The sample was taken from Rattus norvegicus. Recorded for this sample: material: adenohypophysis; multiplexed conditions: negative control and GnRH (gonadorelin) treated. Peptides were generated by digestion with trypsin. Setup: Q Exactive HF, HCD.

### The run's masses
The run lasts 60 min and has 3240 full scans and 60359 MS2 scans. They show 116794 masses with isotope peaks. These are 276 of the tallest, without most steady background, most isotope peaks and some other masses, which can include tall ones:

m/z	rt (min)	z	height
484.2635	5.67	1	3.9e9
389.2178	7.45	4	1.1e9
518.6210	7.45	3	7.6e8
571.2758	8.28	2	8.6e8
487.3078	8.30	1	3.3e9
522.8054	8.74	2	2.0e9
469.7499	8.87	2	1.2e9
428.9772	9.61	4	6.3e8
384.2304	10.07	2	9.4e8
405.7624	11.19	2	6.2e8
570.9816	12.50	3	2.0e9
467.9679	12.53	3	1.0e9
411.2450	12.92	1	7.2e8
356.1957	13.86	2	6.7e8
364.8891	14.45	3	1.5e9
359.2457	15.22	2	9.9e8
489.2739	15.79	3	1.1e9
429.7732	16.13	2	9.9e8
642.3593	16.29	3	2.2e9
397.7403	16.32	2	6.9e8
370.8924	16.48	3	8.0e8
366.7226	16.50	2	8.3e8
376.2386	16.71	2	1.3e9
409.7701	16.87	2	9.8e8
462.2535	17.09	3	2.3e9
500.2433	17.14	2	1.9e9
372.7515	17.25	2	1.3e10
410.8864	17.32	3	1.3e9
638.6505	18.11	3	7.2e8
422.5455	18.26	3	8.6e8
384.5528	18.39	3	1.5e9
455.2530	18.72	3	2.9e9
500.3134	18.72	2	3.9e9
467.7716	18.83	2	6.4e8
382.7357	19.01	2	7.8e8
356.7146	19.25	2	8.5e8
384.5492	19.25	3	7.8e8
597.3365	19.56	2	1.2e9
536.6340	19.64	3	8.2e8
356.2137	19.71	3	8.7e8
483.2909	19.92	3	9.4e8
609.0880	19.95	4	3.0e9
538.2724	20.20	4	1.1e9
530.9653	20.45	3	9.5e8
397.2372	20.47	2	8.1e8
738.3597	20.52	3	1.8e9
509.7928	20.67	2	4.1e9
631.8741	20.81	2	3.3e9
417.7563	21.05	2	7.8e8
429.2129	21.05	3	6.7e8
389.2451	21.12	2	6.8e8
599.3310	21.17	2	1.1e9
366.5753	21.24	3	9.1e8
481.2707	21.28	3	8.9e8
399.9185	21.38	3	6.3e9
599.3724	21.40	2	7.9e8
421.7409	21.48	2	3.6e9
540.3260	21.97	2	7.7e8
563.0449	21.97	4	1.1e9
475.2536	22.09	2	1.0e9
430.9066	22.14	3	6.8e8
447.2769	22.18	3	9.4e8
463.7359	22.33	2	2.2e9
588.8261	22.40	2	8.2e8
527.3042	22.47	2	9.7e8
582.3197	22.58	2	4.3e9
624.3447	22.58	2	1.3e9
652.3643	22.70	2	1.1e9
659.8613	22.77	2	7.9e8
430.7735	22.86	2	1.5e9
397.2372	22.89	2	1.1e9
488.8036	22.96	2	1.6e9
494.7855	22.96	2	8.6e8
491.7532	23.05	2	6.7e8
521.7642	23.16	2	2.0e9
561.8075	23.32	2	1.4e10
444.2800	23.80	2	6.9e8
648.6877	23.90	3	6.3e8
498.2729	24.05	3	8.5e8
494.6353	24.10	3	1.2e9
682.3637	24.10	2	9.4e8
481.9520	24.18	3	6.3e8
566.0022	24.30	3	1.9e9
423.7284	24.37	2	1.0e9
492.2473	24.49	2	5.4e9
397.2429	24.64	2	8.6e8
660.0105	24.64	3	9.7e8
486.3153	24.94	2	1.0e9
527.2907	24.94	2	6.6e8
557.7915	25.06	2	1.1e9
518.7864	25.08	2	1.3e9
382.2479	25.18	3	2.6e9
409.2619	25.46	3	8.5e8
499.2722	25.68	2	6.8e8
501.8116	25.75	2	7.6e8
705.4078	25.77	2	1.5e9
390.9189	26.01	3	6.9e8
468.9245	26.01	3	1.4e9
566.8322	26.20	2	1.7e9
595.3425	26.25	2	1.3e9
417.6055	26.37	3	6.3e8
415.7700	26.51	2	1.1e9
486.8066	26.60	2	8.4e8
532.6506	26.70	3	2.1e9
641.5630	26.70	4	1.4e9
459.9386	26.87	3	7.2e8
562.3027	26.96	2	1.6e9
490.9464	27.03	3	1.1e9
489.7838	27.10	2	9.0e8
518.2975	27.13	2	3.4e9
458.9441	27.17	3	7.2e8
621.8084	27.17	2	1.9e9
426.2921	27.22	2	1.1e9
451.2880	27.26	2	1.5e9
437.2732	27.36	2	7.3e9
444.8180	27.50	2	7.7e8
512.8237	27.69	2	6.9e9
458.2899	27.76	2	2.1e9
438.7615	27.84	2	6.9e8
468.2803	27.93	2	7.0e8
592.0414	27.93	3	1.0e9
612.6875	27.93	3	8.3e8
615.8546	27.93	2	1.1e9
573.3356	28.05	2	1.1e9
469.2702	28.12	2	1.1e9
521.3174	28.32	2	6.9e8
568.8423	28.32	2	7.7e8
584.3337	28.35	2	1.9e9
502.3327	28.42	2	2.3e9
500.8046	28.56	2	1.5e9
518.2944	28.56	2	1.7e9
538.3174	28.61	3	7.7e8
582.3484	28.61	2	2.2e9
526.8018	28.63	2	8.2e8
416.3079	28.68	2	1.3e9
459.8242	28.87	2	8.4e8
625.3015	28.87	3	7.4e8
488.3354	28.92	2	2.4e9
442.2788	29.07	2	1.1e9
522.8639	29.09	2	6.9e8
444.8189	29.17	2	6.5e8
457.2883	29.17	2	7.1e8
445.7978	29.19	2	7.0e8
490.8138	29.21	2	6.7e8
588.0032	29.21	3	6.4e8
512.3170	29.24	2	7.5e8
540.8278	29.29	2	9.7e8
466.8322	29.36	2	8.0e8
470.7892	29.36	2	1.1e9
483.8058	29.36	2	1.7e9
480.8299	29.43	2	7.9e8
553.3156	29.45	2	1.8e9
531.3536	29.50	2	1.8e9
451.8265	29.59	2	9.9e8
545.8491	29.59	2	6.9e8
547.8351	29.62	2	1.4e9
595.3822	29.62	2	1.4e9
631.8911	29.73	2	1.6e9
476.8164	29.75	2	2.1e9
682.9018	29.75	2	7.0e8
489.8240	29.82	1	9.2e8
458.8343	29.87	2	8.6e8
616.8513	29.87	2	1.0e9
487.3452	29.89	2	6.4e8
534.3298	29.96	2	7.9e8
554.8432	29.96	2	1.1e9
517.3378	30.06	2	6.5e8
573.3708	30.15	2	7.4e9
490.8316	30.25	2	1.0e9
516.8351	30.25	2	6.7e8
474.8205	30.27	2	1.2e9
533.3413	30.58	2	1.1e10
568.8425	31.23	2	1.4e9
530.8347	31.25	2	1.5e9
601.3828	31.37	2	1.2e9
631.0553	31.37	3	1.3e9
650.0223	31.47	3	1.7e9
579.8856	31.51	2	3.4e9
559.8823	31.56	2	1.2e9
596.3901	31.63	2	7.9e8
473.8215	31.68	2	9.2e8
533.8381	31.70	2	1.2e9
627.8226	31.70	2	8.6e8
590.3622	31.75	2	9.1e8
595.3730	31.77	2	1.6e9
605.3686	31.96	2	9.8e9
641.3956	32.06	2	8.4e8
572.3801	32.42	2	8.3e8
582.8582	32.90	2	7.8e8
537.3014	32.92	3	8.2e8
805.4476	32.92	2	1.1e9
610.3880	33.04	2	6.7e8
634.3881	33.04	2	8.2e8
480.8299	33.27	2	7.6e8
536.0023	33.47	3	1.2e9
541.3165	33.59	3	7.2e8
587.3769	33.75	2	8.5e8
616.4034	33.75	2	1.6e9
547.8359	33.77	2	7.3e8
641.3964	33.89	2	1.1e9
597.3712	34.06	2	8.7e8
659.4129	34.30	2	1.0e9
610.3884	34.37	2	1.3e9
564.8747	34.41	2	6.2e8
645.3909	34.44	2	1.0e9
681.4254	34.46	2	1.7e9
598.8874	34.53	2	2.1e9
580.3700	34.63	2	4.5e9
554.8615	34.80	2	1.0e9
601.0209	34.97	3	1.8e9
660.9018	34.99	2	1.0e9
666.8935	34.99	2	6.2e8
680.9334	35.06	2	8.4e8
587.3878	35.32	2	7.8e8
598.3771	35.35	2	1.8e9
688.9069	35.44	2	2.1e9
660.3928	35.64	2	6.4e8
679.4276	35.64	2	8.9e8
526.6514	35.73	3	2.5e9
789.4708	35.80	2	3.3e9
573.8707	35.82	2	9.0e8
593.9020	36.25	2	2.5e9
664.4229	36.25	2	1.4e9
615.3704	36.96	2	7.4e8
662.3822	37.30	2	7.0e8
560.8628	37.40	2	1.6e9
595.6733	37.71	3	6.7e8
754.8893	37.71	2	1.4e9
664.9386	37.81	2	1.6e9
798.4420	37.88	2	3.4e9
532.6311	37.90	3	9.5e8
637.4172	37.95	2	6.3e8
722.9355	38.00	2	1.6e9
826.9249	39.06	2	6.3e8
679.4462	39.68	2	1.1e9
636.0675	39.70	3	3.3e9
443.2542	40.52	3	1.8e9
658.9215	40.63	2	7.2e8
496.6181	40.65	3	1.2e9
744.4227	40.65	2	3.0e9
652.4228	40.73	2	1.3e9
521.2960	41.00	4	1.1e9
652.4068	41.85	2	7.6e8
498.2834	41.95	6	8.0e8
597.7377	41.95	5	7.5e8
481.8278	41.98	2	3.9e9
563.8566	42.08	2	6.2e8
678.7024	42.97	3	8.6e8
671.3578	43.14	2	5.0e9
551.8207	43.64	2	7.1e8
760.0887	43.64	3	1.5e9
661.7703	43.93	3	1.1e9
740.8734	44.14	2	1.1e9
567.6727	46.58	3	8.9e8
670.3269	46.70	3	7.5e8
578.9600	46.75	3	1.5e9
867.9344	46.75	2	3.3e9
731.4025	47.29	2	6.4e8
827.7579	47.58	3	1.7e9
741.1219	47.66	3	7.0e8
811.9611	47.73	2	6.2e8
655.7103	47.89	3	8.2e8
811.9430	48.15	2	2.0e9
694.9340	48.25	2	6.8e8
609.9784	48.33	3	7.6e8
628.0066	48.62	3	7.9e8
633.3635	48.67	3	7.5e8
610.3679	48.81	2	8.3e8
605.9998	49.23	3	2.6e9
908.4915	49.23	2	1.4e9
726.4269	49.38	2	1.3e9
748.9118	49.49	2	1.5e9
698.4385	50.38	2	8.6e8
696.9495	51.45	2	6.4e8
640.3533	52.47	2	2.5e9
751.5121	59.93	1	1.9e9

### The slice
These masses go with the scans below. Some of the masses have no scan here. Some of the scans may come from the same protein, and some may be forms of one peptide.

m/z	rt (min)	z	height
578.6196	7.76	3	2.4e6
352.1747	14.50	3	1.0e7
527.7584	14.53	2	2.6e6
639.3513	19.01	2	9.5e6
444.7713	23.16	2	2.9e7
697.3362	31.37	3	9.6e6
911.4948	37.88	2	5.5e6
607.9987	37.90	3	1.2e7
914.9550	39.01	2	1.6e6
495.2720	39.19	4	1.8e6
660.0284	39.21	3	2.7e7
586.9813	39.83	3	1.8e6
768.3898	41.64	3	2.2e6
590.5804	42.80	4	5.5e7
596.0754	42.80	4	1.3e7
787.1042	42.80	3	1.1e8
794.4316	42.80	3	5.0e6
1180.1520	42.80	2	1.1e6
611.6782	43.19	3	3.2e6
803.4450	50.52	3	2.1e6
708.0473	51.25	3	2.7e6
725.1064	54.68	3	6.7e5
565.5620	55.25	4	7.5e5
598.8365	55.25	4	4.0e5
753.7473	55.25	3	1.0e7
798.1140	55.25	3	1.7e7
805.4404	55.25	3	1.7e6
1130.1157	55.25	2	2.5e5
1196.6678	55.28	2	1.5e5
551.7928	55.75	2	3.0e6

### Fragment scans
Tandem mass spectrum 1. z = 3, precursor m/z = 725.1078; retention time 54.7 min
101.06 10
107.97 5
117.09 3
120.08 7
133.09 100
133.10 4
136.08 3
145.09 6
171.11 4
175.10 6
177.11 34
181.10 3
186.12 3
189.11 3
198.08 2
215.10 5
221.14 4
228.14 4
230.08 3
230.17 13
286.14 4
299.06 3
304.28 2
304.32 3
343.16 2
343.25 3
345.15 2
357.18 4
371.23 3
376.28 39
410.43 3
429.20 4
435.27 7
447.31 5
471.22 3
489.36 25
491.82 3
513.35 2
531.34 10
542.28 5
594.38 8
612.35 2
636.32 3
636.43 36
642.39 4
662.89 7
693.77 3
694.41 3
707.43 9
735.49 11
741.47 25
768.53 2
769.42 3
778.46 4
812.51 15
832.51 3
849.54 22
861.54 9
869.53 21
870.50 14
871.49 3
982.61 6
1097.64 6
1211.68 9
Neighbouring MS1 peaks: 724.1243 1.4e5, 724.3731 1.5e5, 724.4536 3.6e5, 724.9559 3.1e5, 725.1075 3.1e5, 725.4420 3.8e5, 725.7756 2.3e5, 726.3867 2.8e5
Matched peaks: [(376.28, "y1 +K(tmt)"), (489.36, "y2 +L"), (636.43, "y3 +F"), (735.49, "y4 +V"), (849.54, "y5 +N"), (343.25, "b1 +(tmt)-L"), (531.34, "b3 +ST"), (741.47, "b5 +PI"), (812.51, "b6 +A"), (869.53, "b7 +G"), (982.61, "b8 +L"), (1097.64, "b9 +D"), (1211.68, "b10 +N"), (832.51, "y5-NH3"), (171.11, "internal GL"), (228.14, "internal NI"), (230.08, "internal DN"), (286.14, "internal STP"), (343.16, "internal LDN"), (357.18, "internal AGLD"), (120.08, "imm F"), (230.17, "tag ion")]
Putative IDs:
1. (tmt)-LSTPIAGLDNINVFLK(tmt) (near certain, 99%)

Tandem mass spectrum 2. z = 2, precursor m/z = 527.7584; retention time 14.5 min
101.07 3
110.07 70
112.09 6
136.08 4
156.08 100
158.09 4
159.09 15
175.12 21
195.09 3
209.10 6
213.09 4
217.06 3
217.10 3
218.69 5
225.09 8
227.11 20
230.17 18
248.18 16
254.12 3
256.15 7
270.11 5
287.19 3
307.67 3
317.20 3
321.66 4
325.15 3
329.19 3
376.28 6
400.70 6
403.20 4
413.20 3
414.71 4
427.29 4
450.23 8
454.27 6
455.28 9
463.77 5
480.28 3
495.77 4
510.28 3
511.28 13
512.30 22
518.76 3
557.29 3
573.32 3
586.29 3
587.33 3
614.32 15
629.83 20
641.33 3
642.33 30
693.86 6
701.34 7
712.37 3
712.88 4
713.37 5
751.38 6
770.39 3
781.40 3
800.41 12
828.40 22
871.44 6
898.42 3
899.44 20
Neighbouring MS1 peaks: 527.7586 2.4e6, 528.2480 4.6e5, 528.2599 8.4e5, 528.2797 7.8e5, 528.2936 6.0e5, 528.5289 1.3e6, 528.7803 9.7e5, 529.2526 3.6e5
Matched peaks: [(156.08, "y1 +H"), (227.11, "y2 +A"), (413.20, "y3 +W"), (317.20, "b1 +(tmt)-S"), (454.27, "b2 +H"), (511.28, "b3 +G"), (642.33, "b4 +M"), (321.66, "b4(2+)"), (828.40, "b5 +W"), (414.71, "b5(2+)"), (899.44, "b6 +A"), (450.23, "b6(2+)"), (209.10, "y2-H2O"), (800.41, "a5"), (871.44, "a6"), (195.09, "internal HG"), (110.07, "imm H"), (159.09, "imm W"), (230.17, "tag ion")]
Putative IDs:
1. (tmt)-SHGMWAH (near certain, 98%)

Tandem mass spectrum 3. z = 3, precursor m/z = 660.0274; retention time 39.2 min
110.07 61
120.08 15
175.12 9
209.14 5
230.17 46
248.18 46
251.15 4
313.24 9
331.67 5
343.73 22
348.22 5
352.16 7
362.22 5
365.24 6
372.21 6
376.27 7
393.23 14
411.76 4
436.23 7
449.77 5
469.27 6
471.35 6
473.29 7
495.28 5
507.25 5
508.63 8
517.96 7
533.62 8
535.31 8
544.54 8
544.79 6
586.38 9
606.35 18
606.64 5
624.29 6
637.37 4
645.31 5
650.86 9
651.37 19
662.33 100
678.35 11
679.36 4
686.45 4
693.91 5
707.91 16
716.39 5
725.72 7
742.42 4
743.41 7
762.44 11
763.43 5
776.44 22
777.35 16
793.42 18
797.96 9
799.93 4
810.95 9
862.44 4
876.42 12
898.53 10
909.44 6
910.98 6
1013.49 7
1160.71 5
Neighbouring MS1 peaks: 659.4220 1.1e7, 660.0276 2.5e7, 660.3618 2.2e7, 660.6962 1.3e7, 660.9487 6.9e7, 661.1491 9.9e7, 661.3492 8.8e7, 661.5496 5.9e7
Matched peaks: [(175.12, "y1 +R"), (686.45, "y4 +K(tmt)PG"), (343.73, "y4(2+)"), (898.53, "y6 +PD"), (449.77, "y6(2+)"), (650.86, "y10(2+)"), (716.39, "y11(2+) +M"), (793.42, "y13(2+) +PG"), (393.23, "b1 +(tmt)-Y"), (678.35, "b4 +PGM"), (862.44, "b6 +PS"), (365.24, "a1"), (120.08, "imm F"), (230.17, "tag ion")]
Putative IDs:
1. (tmt)-YPGMPSFAPDK(tmt)PGR (near certain, 99%)

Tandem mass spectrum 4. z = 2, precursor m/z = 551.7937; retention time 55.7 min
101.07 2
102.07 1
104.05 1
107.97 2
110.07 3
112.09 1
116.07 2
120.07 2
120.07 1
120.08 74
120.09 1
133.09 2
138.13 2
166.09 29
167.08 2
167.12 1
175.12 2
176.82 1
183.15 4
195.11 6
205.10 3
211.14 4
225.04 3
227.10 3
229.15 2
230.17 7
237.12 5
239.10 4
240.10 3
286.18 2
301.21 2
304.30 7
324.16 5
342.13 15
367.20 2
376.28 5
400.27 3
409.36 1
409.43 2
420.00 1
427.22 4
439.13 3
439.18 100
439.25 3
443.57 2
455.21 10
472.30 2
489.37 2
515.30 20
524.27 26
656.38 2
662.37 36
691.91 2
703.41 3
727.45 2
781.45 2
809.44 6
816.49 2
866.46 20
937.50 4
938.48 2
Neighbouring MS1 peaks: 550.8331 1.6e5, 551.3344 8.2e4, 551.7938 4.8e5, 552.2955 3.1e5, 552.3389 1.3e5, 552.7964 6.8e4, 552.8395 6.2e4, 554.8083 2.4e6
Matched peaks: [(166.09, "y1 +F"), (237.12, "y2 +A"), (301.21, "b1 +(tmt)-A"), (400.27, "b2 +V"), (515.30, "b3 +D"), (662.37, "b4 +F"), (809.44, "b5 +F"), (866.46, "b6 +G"), (937.50, "b7 +A"), (781.45, "a5"), (205.10, "internal FG"), (120.08, "imm F"), (230.17, "tag ion")]
Putative IDs:
1. (tmt)-AVDFFGAF (near certain, 99%)

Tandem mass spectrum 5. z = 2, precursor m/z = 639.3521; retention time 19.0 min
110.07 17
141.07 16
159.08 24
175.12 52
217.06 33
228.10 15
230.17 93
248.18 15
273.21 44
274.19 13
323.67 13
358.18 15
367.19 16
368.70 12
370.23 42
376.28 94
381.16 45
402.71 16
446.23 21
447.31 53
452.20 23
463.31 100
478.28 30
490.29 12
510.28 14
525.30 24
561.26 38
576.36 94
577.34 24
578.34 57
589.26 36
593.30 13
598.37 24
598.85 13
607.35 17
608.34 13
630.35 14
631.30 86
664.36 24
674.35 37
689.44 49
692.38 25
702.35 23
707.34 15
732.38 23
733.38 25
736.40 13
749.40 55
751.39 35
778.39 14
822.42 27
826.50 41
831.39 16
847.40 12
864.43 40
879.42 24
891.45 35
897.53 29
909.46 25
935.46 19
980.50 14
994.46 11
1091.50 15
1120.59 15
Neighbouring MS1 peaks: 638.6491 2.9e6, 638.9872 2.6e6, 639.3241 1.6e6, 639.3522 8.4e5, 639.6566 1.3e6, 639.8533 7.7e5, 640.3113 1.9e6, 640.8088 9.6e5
Matched peaks: [(376.28, "y1 +K(tmt)"), (447.31, "y2 +A"), (576.36, "y3 +E"), (689.44, "y4 +I"), (826.50, "y5 +H"), (897.53, "y6 +A"), (381.16, "b1 +(tmt)-C(triox)"), (452.20, "b2 +A"), (589.26, "b3 +H"), (702.35, "b4 +I"), (831.39, "b5 +E"), (561.26, "a3"), (674.35, "a4"), (630.35, "prec-H2O(2+)"), (110.07, "imm H"), (230.17, "tag ion")]
Putative IDs:
1. (tmt)-C(triox)AHIEAK(tmt) (very likely, 90%)

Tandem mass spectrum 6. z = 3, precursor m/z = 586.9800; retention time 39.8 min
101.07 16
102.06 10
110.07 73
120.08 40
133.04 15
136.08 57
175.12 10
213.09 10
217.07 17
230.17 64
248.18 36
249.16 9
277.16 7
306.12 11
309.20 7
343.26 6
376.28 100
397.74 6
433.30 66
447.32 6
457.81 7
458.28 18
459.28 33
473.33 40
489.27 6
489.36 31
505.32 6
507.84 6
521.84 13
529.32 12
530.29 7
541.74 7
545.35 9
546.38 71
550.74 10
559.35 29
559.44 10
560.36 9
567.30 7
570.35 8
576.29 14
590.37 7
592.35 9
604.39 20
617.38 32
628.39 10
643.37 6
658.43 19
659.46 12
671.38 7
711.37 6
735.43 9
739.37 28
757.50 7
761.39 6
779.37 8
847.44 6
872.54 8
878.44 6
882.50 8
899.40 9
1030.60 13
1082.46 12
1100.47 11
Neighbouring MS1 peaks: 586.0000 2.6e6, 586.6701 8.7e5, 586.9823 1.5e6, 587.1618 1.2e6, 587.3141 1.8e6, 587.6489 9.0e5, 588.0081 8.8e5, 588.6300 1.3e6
Matched peaks: [(376.28, "y1 +K(tmt)"), (433.30, "y2 +G"), (546.38, "y3 +L"), (489.27, "b2 +(tmt)-VC(cam)"), (739.37, "b4 +SY"), (899.40, "b5 +C(cam)"), (1100.47, "b7 +NS"), (1082.46, "b7-H2O"), (711.37, "a4"), (133.04, "imm C(cam)"), (136.08, "imm Y"), (230.17, "tag ion")]
Putative IDs:
1. (tmt)-VC(cam)SYC(cam)NSILGK(tmt) (near certain, 99%)

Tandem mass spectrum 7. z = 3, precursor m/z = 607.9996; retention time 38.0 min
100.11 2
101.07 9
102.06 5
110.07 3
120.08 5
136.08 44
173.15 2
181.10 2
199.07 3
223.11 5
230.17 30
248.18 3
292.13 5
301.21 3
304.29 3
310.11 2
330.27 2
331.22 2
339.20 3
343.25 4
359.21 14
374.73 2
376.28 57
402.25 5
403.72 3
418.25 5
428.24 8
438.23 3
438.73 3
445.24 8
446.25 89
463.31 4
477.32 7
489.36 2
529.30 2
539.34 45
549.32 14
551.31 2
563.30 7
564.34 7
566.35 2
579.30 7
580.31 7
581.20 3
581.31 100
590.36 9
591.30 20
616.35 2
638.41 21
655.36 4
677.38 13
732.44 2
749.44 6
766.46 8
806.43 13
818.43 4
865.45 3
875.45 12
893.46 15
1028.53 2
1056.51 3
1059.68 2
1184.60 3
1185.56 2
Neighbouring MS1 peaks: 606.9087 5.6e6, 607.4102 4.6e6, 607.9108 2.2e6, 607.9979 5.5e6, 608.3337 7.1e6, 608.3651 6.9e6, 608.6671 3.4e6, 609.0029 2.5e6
Matched peaks: [(376.28, "y1 +K(tmt)"), (539.34, "y2 +Y"), (638.41, "y3 +V"), (766.46, "y4 +Q"), (301.21, "b1 +(tmt)-A"), (402.25, "b2 +T"), (549.32, "b3 +F"), (677.38, "b4 +Q"), (806.43, "b5 +E"), (893.46, "b6 +S"), (749.44, "y4-NH3"), (875.45, "b6-H2O"), (101.07, "imm Q"), (102.06, "imm E"), (120.08, "imm F"), (136.08, "imm Y"), (230.17, "tag ion")]
Putative IDs:
1. (tmt)-ATFQESYQVYK(tmt) (near certain, 99%)

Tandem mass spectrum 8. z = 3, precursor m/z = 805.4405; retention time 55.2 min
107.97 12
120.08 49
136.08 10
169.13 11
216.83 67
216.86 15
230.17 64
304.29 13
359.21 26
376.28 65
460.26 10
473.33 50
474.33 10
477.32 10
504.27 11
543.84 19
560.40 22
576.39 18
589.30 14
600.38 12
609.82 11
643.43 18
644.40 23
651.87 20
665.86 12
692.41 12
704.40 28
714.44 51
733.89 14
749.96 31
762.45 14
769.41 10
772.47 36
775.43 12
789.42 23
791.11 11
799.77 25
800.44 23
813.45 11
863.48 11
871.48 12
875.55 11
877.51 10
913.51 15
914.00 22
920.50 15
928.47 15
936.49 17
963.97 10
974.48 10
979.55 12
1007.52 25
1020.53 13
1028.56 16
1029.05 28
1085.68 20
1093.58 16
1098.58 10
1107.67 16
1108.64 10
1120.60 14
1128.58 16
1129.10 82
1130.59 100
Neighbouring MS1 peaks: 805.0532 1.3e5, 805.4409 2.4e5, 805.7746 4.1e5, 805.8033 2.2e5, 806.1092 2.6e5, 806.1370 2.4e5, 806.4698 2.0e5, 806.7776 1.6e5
Matched peaks: [(376.28, "y1 +K(tmt)"), (560.40, "y3 +AL"), (1098.58, "y8"), (704.40, "y11(2+) +PVI"), (813.45, "y13(2+) +FA"), (913.51, "y15(2+) +TV"), (1028.56, "y17(2+) +TE"), (359.21, "b1 +(tmt)-E"), (460.26, "b2 +T"), (589.30, "b3 +E"), (789.42, "b5 +TV"), (936.49, "b6 +F"), (1007.52, "b7 +A"), (799.77, "prec-NH3(3+)"), (120.08, "imm F"), (230.17, "tag ion")]
Putative IDs:
1. (tmt)-ETETVFAPVIQAGMEALK(tmt) and a sodium ion in place of a proton (+21.982 Da), position not fixed by the fragments (very likely, 90%)

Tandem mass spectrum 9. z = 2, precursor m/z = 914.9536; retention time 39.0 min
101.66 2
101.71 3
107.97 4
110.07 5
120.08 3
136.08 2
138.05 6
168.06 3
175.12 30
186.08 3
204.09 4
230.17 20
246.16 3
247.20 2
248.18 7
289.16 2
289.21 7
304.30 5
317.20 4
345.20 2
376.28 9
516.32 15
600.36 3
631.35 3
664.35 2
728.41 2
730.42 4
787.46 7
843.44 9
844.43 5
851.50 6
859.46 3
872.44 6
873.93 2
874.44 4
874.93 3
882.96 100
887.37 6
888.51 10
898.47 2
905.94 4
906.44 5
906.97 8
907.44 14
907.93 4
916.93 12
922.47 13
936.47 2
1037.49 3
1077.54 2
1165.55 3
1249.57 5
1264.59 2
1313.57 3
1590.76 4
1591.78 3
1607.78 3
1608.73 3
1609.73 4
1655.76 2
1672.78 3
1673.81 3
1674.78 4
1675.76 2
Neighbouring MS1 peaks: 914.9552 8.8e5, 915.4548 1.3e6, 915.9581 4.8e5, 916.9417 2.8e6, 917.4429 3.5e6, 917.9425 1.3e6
Matched peaks: [(175.12, "y1 +R"), (516.32, "y4 +LID"), (631.35, "y5 +D"), (922.47, "y7 +YQ"), (1037.49, "y8 +D"), (1165.55, "y9 +Q"), (317.20, "b1 +(tmt)-S"), (664.35, "b4 +M(ox)TV"), (907.44, "b6 +QD"), (1313.57, "b9 +YQD"), (600.36, "b4-CH4SO"), (728.41, "b5-CH4SO"), (843.44, "b6-CH4SO"), (289.21, "a1"), (882.96, "prec-CH4SO(2+)"), (905.94, "prec-H2O(2+)"), (906.44, "prec-NH3(2+)"), (136.08, "imm Y"), (230.17, "tag ion")]
Putative IDs:
1. (tmt)-SM(ox)TVQDYQDLIDR (near certain, 99%)

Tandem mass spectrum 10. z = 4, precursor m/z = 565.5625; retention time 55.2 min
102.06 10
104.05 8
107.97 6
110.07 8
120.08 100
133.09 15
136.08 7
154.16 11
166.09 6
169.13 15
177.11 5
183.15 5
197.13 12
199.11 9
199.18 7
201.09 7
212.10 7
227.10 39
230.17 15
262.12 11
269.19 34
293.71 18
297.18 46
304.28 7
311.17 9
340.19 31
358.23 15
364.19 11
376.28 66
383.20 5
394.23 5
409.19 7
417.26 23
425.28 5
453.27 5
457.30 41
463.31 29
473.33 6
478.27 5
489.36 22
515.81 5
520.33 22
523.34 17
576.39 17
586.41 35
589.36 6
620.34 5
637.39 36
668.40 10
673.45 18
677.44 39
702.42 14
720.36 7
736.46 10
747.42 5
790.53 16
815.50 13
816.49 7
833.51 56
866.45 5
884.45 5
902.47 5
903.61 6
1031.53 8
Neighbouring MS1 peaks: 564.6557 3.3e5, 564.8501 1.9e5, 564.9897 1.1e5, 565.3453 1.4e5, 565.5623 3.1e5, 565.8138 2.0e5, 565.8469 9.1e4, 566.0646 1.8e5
Matched peaks: [(376.28, "y1 +K(tmt)"), (489.36, "y2 +L"), (586.41, "y3 +P"), (293.71, "y3(2+)"), (673.45, "y4 +S"), (358.23, "b1 +(tmt)-Q"), (457.30, "b2 +V"), (668.40, "b4 +PN"), (1031.53, "b7 +ESF"), (866.45, "b6-H2O"), (311.17, "internal VPN"), (409.19, "internal FFN"), (102.06, "imm E"), (120.08, "imm F"), (230.17, "tag ion")]
Putative IDs:
1. (tmt)-QVPNESFFNFFSPLK(tmt) (near certain, 99%)

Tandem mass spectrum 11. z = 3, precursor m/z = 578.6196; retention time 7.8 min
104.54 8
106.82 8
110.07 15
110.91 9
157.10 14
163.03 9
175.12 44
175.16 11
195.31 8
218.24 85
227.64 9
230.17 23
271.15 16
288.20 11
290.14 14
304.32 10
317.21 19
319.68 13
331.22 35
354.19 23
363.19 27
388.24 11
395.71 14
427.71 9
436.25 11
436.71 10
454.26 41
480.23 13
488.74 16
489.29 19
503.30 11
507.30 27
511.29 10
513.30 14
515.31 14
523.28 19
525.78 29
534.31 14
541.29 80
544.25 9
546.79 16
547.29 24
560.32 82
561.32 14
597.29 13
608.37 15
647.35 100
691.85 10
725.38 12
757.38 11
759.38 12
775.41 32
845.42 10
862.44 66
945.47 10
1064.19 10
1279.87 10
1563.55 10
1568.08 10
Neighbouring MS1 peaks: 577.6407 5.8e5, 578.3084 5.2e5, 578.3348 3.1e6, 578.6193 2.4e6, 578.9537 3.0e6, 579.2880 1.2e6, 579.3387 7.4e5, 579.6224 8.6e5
Matched peaks: [(175.12, "y1 +R"), (288.20, "y2 +L"), (503.30, "y4 +SQ"), (560.32, "y5 +G"), (647.35, "y6 +S"), (775.41, "y7 +Q"), (862.44, "y8 +S"), (597.29, "y11(2+) +PSM(ox)"), (317.21, "b1 +(tmt)-S"), (454.26, "b2 +H"), (227.64, "b2(2+)"), (541.29, "b3 +S"), (271.15, "b3(2+)"), (319.68, "b4(2+) +P"), (725.38, "b5 +S"), (363.19, "b5(2+)"), (436.71, "b6(2+) +M(ox)"), (480.23, "b7(2+) +S"), (544.25, "b8(2+) +Q"), (757.38, "y7-H2O"), (845.42, "y8-NH3"), (436.25, "b2-H2O"), (523.28, "b3-H2O"), (354.19, "b5-H2O(2+)"), (427.71, "b6-H2O(2+)"), (513.30, "a3"), (110.07, "imm H"), (230.17, "tag ion")]
Putative IDs:
1. (tmt)-SHSPSM(ox)SQSGSQLR (near certain, 99%)

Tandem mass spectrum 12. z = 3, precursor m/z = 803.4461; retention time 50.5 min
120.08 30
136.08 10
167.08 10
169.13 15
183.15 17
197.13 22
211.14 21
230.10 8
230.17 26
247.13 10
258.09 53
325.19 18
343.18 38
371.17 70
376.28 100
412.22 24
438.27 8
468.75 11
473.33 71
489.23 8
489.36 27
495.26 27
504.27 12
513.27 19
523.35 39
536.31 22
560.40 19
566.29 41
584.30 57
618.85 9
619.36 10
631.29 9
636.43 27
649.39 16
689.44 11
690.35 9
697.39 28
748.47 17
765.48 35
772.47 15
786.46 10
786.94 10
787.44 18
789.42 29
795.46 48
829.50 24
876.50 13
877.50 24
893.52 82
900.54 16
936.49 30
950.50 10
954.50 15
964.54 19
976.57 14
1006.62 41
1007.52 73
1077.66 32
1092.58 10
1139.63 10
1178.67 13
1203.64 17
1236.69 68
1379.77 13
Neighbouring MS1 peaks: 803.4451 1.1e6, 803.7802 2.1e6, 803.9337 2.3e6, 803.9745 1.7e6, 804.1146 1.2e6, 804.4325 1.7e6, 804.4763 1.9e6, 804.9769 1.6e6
Relative to scan 8, this peptide measures about 5.98 Da lighter. Recurring here: that scan's b5, b6, b7, y1 and y3. Moved by the same mass: that scan's y8 to 1092.58.
Matched peaks: [(376.28, "y1 +K(tmt)"), (489.36, "y2 +L"), (560.40, "y3 +A"), (689.44, "y4 +E"), (964.54, "y7 +AGM(ox)"), (1092.58, "y8 +Q"), (690.35, "b4"), (789.42, "b5 +V"), (936.49, "b6 +F"), (1007.52, "b7 +A"), (1203.64, "b9 +PV"), (772.47, "y5-CH4SO"), (829.50, "y6-CH4SO"), (900.54, "y7-CH4SO"), (438.27, "internal PVIQ"), (120.08, "imm F"), (230.17, "tag ion")]
Putative IDs:
1. (tmt)-ETETVFAPVIQAGM(ox)EALK(tmt) (near certain, 99%)

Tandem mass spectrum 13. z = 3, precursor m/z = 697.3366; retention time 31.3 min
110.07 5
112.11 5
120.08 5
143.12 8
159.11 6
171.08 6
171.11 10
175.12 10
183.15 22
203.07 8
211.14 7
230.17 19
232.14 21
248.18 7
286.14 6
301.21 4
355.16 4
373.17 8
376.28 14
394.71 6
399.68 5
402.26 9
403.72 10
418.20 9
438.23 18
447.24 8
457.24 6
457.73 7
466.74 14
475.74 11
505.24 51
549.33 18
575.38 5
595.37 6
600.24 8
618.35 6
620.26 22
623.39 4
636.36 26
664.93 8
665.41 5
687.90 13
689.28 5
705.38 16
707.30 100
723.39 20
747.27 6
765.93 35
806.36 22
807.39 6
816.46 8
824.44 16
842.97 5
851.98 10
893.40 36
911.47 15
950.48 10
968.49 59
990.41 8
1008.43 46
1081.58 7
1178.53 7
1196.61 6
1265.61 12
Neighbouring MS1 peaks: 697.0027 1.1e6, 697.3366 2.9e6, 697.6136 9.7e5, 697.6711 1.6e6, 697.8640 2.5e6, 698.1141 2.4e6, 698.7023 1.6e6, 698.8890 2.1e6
Matched peaks: [(175.12, "y1 +R"), (232.14, "y2 +G"), (418.20, "y4 +GE"), (505.24, "y5 +S"), (620.26, "y6 +D"), (707.30, "y7 +S"), (806.36, "y8 +V"), (893.40, "y9 +S"), (1008.43, "y10 +D"), (1178.53, "y12 +GL"), (301.21, "b1 +(tmt)-A"), (402.26, "b2 +T"), (549.33, "b3 +F"), (636.36, "b4 +S"), (723.39, "b5 +S"), (824.44, "b6 +T"), (911.47, "b7 +S"), (968.49, "b8 +G"), (1081.58, "b9 +L"), (1196.61, "b10 +D"), (689.28, "y7-H2O"), (990.41, "y10-H2O"), (618.35, "b4-H2O"), (705.38, "b5-H2O"), (950.48, "b8-H2O"), (143.12, "internal GL-CO"), (171.11, "internal GL"), (203.07, "internal DS"), (286.14, "internal GLD"), (373.17, "internal SGLD"), (120.08, "imm F"), (230.17, "tag ion")]
Putative IDs:
1. (tmt)-ATFSSTSGLDSVSDSGEGR picked at isotope +1 (near certain, 99%)

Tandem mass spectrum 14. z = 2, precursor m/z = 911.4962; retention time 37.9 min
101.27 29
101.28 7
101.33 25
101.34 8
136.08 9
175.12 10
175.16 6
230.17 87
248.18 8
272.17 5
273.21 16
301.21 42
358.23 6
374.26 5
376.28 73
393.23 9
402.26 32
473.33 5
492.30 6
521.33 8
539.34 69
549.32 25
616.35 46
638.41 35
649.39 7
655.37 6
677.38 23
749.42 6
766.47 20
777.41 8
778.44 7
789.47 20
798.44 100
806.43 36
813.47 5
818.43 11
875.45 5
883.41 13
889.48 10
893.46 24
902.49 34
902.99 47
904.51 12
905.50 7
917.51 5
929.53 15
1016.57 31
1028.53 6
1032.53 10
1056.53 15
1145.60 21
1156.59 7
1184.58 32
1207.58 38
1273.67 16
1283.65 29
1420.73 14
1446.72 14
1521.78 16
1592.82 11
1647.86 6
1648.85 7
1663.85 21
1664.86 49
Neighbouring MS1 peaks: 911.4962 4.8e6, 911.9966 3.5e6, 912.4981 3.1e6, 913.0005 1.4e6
Same neutral mass as scan 7, in a different charge state and at about the same time. Shared peaks include that scan's b3, b4, b5, b6, y1, y2, y3 and y4.
Matched peaks: [(376.28, "y1 +K(tmt)"), (539.34, "y2 +Y"), (638.41, "y3 +V"), (766.47, "y4 +Q"), (929.53, "y5 +Y"), (1016.57, "y6 +S"), (1145.60, "y7 +E"), (1273.67, "y8 +Q"), (1420.73, "y9 +F"), (1521.78, "y10 +T"), (301.21, "b1 +(tmt)-A"), (402.26, "b2 +T"), (549.32, "b3 +F"), (677.38, "b4 +Q"), (806.43, "b5 +E"), (893.46, "b6 +S"), (1056.53, "b7 +Y"), (1184.58, "b8 +Q"), (1283.65, "b9 +V"), (1446.72, "b10 +Y"), (875.45, "b6-H2O"), (273.21, "a1"), (374.26, "a2"), (521.33, "a3"), (649.39, "a4"), (1028.53, "a7"), (1156.59, "a8"), (902.49, "prec-H2O(2+)"), (902.99, "prec-NH3(2+)"), (136.08, "imm Y"), (230.17, "tag ion")]
Putative IDs:
1. (tmt)-ATFQESYQVYK(tmt) (near certain, 99%)

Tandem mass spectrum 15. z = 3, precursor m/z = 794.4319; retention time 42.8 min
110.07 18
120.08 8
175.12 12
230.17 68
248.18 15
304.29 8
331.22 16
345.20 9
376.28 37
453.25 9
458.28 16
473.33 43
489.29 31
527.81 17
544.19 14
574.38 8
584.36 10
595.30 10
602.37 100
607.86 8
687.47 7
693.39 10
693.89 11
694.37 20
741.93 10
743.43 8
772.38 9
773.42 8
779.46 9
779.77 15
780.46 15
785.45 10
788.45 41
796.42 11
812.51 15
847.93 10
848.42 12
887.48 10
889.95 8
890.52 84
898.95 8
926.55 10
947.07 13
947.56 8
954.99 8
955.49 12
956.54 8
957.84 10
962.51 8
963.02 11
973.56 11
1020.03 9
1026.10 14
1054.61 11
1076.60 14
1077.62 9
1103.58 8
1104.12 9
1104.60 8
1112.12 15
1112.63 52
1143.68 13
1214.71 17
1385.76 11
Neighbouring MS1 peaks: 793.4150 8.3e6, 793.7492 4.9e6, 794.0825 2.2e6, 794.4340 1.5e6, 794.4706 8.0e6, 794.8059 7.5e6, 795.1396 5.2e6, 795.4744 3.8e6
Matched peaks: nothing assigned
Putative IDs: unidentified

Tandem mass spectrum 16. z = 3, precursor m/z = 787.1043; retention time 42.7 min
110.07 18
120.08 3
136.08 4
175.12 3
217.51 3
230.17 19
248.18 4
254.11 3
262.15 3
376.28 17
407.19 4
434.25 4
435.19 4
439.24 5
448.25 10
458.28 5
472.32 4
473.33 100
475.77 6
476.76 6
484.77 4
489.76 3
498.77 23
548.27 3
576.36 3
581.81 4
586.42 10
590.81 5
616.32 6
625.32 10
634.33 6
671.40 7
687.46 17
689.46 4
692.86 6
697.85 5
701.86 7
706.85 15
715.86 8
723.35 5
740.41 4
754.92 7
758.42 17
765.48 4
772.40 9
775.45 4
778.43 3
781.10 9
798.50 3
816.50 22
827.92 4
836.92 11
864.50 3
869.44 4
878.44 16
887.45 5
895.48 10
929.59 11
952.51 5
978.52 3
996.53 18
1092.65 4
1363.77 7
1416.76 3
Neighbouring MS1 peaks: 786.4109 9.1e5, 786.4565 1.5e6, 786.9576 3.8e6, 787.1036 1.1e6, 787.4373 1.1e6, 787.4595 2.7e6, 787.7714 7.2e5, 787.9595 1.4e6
Matched peaks: [(376.28, "y1 +K(tmt)"), (473.33, "y2 +P"), (586.42, "y3 +L"), (687.46, "y4 +T"), (816.50, "y5 +E"), (929.59, "y6 +I"), (1092.65, "y7 +Y"), (1363.77, "y10 +PSS"), (458.28, "b2 +(tmt)-LD"), (671.40, "b4 +NV"), (758.42, "b5 +S"), (895.48, "b6 +H"), (448.25, "b6(2+)"), (996.53, "b7 +T"), (498.77, "b7(2+)"), (590.81, "b9(2+) +PS"), (634.33, "b10(2+) +S"), (715.86, "b11(2+) +Y"), (772.40, "b12(2+) +I"), (836.92, "b13(2+) +E"), (887.45, "b14(2+) +T"), (798.50, "y5-H2O"), (740.41, "b5-H2O"), (439.24, "b6-H2O(2+)"), (978.52, "b7-H2O"), (489.76, "b7-H2O(2+)"), (581.81, "b9-H2O(2+)"), (625.32, "b10-H2O(2+)"), (706.85, "b11-H2O(2+)"), (827.92, "b13-H2O(2+)"), (781.10, "prec-H2O(3+)"), (435.19, "internal PSSY"), (548.27, "internal PSSYI"), (110.07, "imm H"), (136.08, "imm Y"), (230.17, "tag ion")]
Putative IDs:
1. (tmt)-LDNVSHTPSSYIETLPK(tmt) (near certain, 99%)

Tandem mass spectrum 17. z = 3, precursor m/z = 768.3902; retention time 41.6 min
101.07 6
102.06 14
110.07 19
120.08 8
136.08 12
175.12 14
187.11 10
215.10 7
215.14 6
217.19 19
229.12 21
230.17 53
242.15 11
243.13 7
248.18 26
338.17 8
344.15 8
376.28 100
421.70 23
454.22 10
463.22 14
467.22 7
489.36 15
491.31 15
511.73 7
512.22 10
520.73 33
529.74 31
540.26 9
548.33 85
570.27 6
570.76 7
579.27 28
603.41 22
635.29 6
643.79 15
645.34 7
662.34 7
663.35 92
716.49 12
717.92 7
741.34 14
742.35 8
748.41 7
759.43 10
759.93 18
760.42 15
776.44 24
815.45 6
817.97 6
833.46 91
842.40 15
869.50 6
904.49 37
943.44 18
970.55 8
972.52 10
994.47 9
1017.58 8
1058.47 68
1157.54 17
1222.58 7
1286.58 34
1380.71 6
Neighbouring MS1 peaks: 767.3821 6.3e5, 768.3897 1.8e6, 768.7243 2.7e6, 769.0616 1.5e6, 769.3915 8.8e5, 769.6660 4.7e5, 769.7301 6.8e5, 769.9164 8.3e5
Matched peaks: [(376.28, "y1 +K(tmt)"), (491.31, "y2 +D"), (548.33, "y3 +G"), (663.35, "y4 +D"), (776.44, "y5 +L"), (833.46, "y6 +G"), (904.49, "y7 +A"), (1017.58, "y8 +L"), (540.26, "b2 +(tmt)-YM(ox)"), (741.34, "b4 +SN"), (842.40, "b5 +T"), (943.44, "b6 +T"), (1058.47, "b7 +D"), (1157.54, "b8 +V"), (1286.58, "b9 +E"), (645.34, "y4-H2O"), (815.45, "y6-H2O"), (994.47, "b7-CH4SO"), (1222.58, "b9-CH4SO"), (187.11, "internal DV-CO"), (215.10, "internal DV"), (215.14, "internal EL-CO"), (229.12, "internal VE"), (242.15, "internal LAG"), (243.13, "internal EL"), (344.15, "internal DVE"), (102.06, "imm E"), (136.08, "imm Y"), (230.17, "tag ion")]
Putative IDs:
1. (tmt)-YM(ox)SNTTDVELAGLDGDK(tmt) (near certain, 99%)

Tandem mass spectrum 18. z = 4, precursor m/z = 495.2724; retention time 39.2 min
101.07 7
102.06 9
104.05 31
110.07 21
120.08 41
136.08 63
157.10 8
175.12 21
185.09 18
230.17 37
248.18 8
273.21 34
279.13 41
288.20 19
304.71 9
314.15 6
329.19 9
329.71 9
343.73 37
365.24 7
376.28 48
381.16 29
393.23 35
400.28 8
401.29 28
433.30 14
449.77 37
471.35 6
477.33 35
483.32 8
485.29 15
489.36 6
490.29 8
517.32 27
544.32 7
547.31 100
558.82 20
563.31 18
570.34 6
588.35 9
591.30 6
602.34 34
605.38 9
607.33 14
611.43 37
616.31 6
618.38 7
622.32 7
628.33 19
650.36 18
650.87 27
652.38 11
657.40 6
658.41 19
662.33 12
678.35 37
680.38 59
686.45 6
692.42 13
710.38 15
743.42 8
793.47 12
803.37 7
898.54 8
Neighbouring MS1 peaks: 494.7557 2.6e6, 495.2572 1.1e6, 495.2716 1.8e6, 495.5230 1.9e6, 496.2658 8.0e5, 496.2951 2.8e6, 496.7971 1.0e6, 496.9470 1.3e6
Same neutral mass as scan 3, at another charge and at about the same time. Recurring here: that scan's b1, b4, y1, y4, y4(2+), y6, y6(2+) and y10(2+).
Matched peaks: [(175.12, "y1 +R"), (329.19, "y3 +PG"), (686.45, "y4 +K(tmt)"), (343.73, "y4(2+)"), (898.54, "y6 +PD"), (449.77, "y6(2+)"), (485.29, "y7(2+) +A"), (558.82, "y8(2+) +F"), (602.34, "y9(2+) +S"), (650.87, "y10(2+) +P"), (393.23, "b1 +(tmt)-Y"), (490.29, "b2 +P"), (547.31, "b3 +G"), (678.35, "b4 +M"), (365.24, "a1"), (650.36, "a4"), (157.10, "internal PS-CO"), (185.09, "internal PS"), (570.34, "internal PDK(tmt)"), (104.05, "imm M"), (120.08, "imm F"), (136.08, "imm Y"), (230.17, "tag ion")]
Putative IDs:
1. (tmt)-YPGMPSFAPDK(tmt)PGR (near certain, 99%)

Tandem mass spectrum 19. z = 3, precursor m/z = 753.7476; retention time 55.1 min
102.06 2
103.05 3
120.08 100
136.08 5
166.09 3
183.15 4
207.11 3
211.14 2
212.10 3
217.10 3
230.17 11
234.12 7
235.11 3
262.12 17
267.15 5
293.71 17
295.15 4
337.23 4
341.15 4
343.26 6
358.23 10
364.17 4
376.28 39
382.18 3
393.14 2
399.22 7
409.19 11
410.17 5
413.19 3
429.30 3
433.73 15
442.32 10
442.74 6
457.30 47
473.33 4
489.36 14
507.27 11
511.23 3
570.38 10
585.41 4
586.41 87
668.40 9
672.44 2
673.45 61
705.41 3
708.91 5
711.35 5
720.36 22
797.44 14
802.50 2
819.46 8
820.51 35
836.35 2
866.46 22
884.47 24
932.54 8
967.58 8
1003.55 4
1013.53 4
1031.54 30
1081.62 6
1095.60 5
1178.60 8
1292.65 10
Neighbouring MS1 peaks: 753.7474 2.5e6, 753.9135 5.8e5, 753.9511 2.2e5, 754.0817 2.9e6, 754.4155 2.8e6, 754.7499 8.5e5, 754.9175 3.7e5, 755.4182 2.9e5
Same neutral mass as scan 10, in a different charge state and at about the same time. The peaks in common include scan 10's b2, b4, b7, y1, y2, y3, y3(2+) and y4.
Matched peaks: [(376.28, "y1 +K(tmt)"), (489.36, "y2 +L"), (586.41, "y3 +P"), (293.71, "y3(2+)"), (673.45, "y4 +S"), (337.23, "y4(2+)"), (820.51, "y5 +F"), (967.58, "y6 +F"), (1081.62, "y7 +N"), (358.23, "b1 +(tmt)-Q"), (457.30, "b2 +V"), (668.40, "b4 +PN"), (797.44, "b5 +E"), (884.47, "b6 +S"), (1031.54, "b7 +F"), (1178.60, "b8 +F"), (1292.65, "b9 +N"), (802.50, "y5-H2O"), (866.46, "b6-H2O"), (1013.53, "b7-H2O"), (429.30, "a2"), (1003.55, "a7"), (183.15, "internal PL-CO"), (207.11, "internal SF-CO"), (211.14, "internal PL"), (212.10, "internal PN"), (217.10, "internal SF-H2O"), (234.12, "internal FN-CO"), (235.11, "internal SF"), (262.12, "internal FN"), (267.15, "internal FF-CO"), (295.15, "internal FF"), (341.15, "internal PNE"), (364.17, "internal SFF-H2O"), (382.18, "internal SFF"), (409.19, "internal FFN"), (102.06, "imm E"), (120.08, "imm F"), (230.17, "tag ion")]
Putative IDs:
1. (tmt)-QVPNESFFNFFSPLK(tmt) (near certain, 99%)

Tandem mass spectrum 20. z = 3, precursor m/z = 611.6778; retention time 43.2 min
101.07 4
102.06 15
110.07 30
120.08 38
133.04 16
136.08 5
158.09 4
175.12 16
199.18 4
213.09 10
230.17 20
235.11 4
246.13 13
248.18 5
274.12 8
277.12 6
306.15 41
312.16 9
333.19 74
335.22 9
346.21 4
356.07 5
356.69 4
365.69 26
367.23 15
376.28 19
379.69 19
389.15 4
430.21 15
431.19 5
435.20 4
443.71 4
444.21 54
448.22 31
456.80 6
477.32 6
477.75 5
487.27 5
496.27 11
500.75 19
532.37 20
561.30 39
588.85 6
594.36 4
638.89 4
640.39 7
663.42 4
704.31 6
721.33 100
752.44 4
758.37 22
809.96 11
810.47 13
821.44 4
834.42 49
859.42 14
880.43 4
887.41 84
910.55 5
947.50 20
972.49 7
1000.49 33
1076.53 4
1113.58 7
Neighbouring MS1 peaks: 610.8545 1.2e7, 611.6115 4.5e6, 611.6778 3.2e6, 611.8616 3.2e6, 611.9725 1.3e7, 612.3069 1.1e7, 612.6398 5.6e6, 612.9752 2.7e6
Matched peaks: [(376.28, "y1 +K(tmt)"), (477.32, "y2 +T"), (640.39, "y3 +Y"), (880.43, "b6"), (101.07, "imm Q"), (120.08, "imm F"), (136.08, "imm Y"), (230.17, "tag ion")]
Putative IDs:
1. (tmt)-SSFNQSLSLYTK(tmt) (very likely, 90%)
Likely interfering peptide: (tmt)-HEDFELLC(cam)LDGTR [z=3] - y1 175.12, y3 333.19, y4 448.22, b2 496.27, y5 561.30, y6 721.33, b4 758.37, y7 834.42, b5 887.41, y8 947.50, b6 1000.49, y9 1076.53, b7 1113.58

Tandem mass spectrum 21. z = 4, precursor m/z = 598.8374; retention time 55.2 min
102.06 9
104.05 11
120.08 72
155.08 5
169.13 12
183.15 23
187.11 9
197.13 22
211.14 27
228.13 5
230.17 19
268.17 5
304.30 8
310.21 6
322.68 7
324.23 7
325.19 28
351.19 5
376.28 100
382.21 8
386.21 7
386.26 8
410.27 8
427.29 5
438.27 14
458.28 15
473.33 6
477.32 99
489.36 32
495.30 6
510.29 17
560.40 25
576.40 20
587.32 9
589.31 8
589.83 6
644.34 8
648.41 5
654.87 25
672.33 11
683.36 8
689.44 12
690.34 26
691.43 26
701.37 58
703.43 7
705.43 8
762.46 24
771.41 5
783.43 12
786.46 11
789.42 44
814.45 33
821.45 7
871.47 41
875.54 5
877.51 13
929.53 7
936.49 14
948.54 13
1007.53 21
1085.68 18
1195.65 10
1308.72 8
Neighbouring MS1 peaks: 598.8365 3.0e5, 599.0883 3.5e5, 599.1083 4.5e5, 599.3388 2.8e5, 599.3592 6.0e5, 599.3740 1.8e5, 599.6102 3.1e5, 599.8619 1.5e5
Relative to scan 12, this peptide measures about 16.00 Da lighter. Recurring here: scan 12's b4, b5, b6, b7, y1, y2, y3 and y4. Moved by the same mass: scan 12's y7 to 948.54.
Matched peaks: [(376.28, "y1 +K(tmt)"), (489.36, "y2 +L"), (560.40, "y3 +A"), (689.44, "y4 +E"), (877.51, "y6 +GM"), (948.54, "y7 +A"), (589.31, "b3 +(tmt)-ETE"), (690.34, "b4 +T"), (789.42, "b5 +V"), (936.49, "b6 +F"), (1007.53, "b7 +A"), (672.33, "b4-H2O"), (771.41, "b5-H2O"), (268.17, "internal APV"), (310.21, "internal PVI"), (438.27, "internal PVIQ"), (102.06, "imm E"), (104.05, "imm M"), (120.08, "imm F"), (230.17, "tag ion")]
Putative IDs:
1. (tmt)-ETETVFAPVIQAGMEALK(tmt) (near certain, 99%)

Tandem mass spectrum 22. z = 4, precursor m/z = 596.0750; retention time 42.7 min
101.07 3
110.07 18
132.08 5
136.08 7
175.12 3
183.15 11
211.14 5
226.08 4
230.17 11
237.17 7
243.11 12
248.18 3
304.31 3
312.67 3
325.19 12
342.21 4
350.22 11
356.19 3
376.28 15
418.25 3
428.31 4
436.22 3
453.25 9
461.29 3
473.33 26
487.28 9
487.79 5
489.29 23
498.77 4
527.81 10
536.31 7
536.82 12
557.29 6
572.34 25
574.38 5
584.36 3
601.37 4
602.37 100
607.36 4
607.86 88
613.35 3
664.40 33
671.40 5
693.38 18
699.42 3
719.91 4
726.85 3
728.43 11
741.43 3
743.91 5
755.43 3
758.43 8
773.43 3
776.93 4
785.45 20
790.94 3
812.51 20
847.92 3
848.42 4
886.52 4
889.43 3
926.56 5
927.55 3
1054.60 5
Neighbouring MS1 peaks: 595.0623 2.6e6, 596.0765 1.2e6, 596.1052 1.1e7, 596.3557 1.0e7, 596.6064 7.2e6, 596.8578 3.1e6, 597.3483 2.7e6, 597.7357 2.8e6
Against scan 16, the neutral mass is about 21.98 Da heavier. The peaks in common include scan 16's b4, b5, b7(2+), y1 and y2. Shifted by that mass, divided by the ion's charge: scan 16's b13(2+) to 847.92.
Matched peaks: [(376.28, "y1 +K(tmt)"), (473.33, "y2 +P"), (237.17, "y2(2+)"), (693.38, "y10(2+)"), (743.91, "y11(2+) +T"), (453.25, "y14(4+) +VSH"), (572.34, "b3 +(tmt)-LDN"), (671.40, "b4 +V"), (758.43, "b5 +S"), (498.77, "b7(2+) +HT"), (847.92, "b13(2+)"), (889.43, "b14-H2O(2+)"), (110.07, "imm H"), (136.08, "imm Y"), (230.17, "tag ion"), (848.42, "b13(2+)+i")]
Putative IDs:
1. (tmt)-LDNVSHTPSSYIETLPK(tmt) and a sodium ion in place of a proton (+21.982 Da), position not fixed by the fragments (very likely, 90%)

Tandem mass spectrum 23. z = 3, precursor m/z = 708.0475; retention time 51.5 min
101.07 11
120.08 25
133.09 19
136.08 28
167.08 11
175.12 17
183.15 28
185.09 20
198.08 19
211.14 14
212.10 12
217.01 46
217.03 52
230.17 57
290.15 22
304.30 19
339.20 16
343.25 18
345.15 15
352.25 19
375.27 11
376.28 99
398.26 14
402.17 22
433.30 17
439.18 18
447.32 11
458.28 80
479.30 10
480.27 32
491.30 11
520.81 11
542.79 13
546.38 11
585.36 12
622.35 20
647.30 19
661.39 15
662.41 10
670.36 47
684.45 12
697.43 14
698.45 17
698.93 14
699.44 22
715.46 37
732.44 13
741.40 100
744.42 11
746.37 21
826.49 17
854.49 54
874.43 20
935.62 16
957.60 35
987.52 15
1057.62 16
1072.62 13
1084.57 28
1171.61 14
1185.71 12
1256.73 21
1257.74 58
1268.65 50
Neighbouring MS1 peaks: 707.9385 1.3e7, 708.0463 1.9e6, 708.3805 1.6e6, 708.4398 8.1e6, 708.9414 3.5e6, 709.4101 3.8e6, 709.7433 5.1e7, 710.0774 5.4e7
Matched peaks: [(175.12, "y1 +R"), (290.15, "y2 +D"), (647.30, "y5 +IED"), (746.37, "y6 +V"), (874.43, "y7 +Q"), (987.52, "y8 +I"), (1084.57, "y9 +P"), (542.79, "y9(2+)"), (1171.61, "y10 +S"), (1268.65, "y11 +P"), (343.25, "b1 +(tmt)-I"), (458.28, "b2 +D"), (670.36, "b4 +PD"), (741.40, "b5 +A"), (854.49, "b6 +I"), (826.49, "a6"), (339.20, "internal PIQ"), (101.07, "imm Q"), (230.17, "tag ion")]
Putative IDs:
1. (tmt)-IDPDAIPSPIQVIEDDR (toss-up, 50%)
2. (tmt)-LDPDAIPSPIQVIEDDR (toss-up, 50%)

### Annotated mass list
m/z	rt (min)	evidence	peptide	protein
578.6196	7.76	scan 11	(tmt)-SHSPSM(ox)SQSGSQLR	Lmo7
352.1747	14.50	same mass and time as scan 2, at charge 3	(tmt)-SHGMWAH	Ate1
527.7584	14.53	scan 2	(tmt)-SHGMWAH	Ate1
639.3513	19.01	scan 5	(tmt)-C(triox)AHIEAK(tmt)	Nap1l4
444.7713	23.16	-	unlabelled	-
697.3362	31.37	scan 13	(tmt)-ATFSSTSGLDSVSDSGEGR picked at isotope +1	Lmo7
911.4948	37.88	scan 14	(tmt)-ATFQESYQVYK(tmt)	Ate1
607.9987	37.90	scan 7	(tmt)-ATFQESYQVYK(tmt)	Ate1
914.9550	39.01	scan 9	(tmt)-SM(ox)TVQDYQDLIDR	Ate1
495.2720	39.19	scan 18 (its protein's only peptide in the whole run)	(tmt)-YPGMPSFAPDK(tmt)PGR	Pon3 (rests on one peptide)
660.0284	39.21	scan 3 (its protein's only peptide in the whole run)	(tmt)-YPGMPSFAPDK(tmt)PGR	Pon3 (rests on one peptide)
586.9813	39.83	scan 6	(tmt)-VC(cam)SYC(cam)NSILGK(tmt)	Lmo7
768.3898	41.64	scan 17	(tmt)-YM(ox)SNTTDVELAGLDGDK(tmt)	Sec24c
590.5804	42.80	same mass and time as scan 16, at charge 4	(tmt)-LDNVSHTPSSYIETLPK(tmt)	Nap1l4
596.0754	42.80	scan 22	(tmt)-LDNVSHTPSSYIETLPK(tmt) + a sodium ion in place of a proton (+21.982 Da) (site open)	Nap1l4
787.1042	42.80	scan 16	(tmt)-LDNVSHTPSSYIETLPK(tmt)	Nap1l4
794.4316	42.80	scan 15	unlabelled	-
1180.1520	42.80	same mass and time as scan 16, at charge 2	(tmt)-LDNVSHTPSSYIETLPK(tmt)	Nap1l4
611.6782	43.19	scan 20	(tmt)-SSFNQSLSLYTK(tmt)	Ate1
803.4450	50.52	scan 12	(tmt)-ETETVFAPVIQAGM(ox)EALK(tmt)	Sec24c
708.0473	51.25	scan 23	(tmt)-IDPDAIPSPIQVIEDDR (I or L uncertain)	Sec24c
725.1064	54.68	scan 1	(tmt)-LSTPIAGLDNINVFLK(tmt)	Lmo7
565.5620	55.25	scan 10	(tmt)-QVPNESFFNFFSPLK(tmt)	Nap1l4
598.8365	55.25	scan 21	(tmt)-ETETVFAPVIQAGMEALK(tmt)	Sec24c
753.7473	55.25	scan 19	(tmt)-QVPNESFFNFFSPLK(tmt)	Nap1l4
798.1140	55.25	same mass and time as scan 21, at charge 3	(tmt)-ETETVFAPVIQAGMEALK(tmt)	Sec24c
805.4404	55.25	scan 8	(tmt)-ETETVFAPVIQAGMEALK(tmt) + a sodium ion in place of a proton (+21.982 Da) (site open)	Sec24c
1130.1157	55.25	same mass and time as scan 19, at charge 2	(tmt)-QVPNESFFNFFSPLK(tmt)	Nap1l4
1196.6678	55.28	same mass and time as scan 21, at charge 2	(tmt)-ETETVFAPVIQAGMEALK(tmt)	Sec24c
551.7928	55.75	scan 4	(tmt)-AVDFFGAF	Sec24c

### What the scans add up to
- Scans 1, 6, 11 and 13: 4 peptides of LIM domain 7 (Lmo7, A0ABK0LP56). These scans cover residues 63-78, 1033-1051, 1637-1650 and 1659-1669 of its 1729 residues.
- Scans 2, 7, 9, 14 and 20: 4 peptides of Arginyl-tRNA--protein transferase 1 (Ate1, A0A8I6AL43). These scans cover residues 34-53, 288-298 and 331-342 of its 563 residues.
- Scans 4, 8, 12, 17, 21 and 23: 4 peptides of SEC24 homolog C, COPII coat complex component (Sec24c, A0A0G2K626). These scans cover residues 345-361, 638-655 and 787-811 of its 1118 residues.
- Scans 5, 10, 16, 19 and 22: 3 peptides of Nucleosome assembly protein 1-like 4 (Nap1l4, Q5U2Z3). These scans cover residues 45-61, 77-83 and 283-297 of its 386 residues.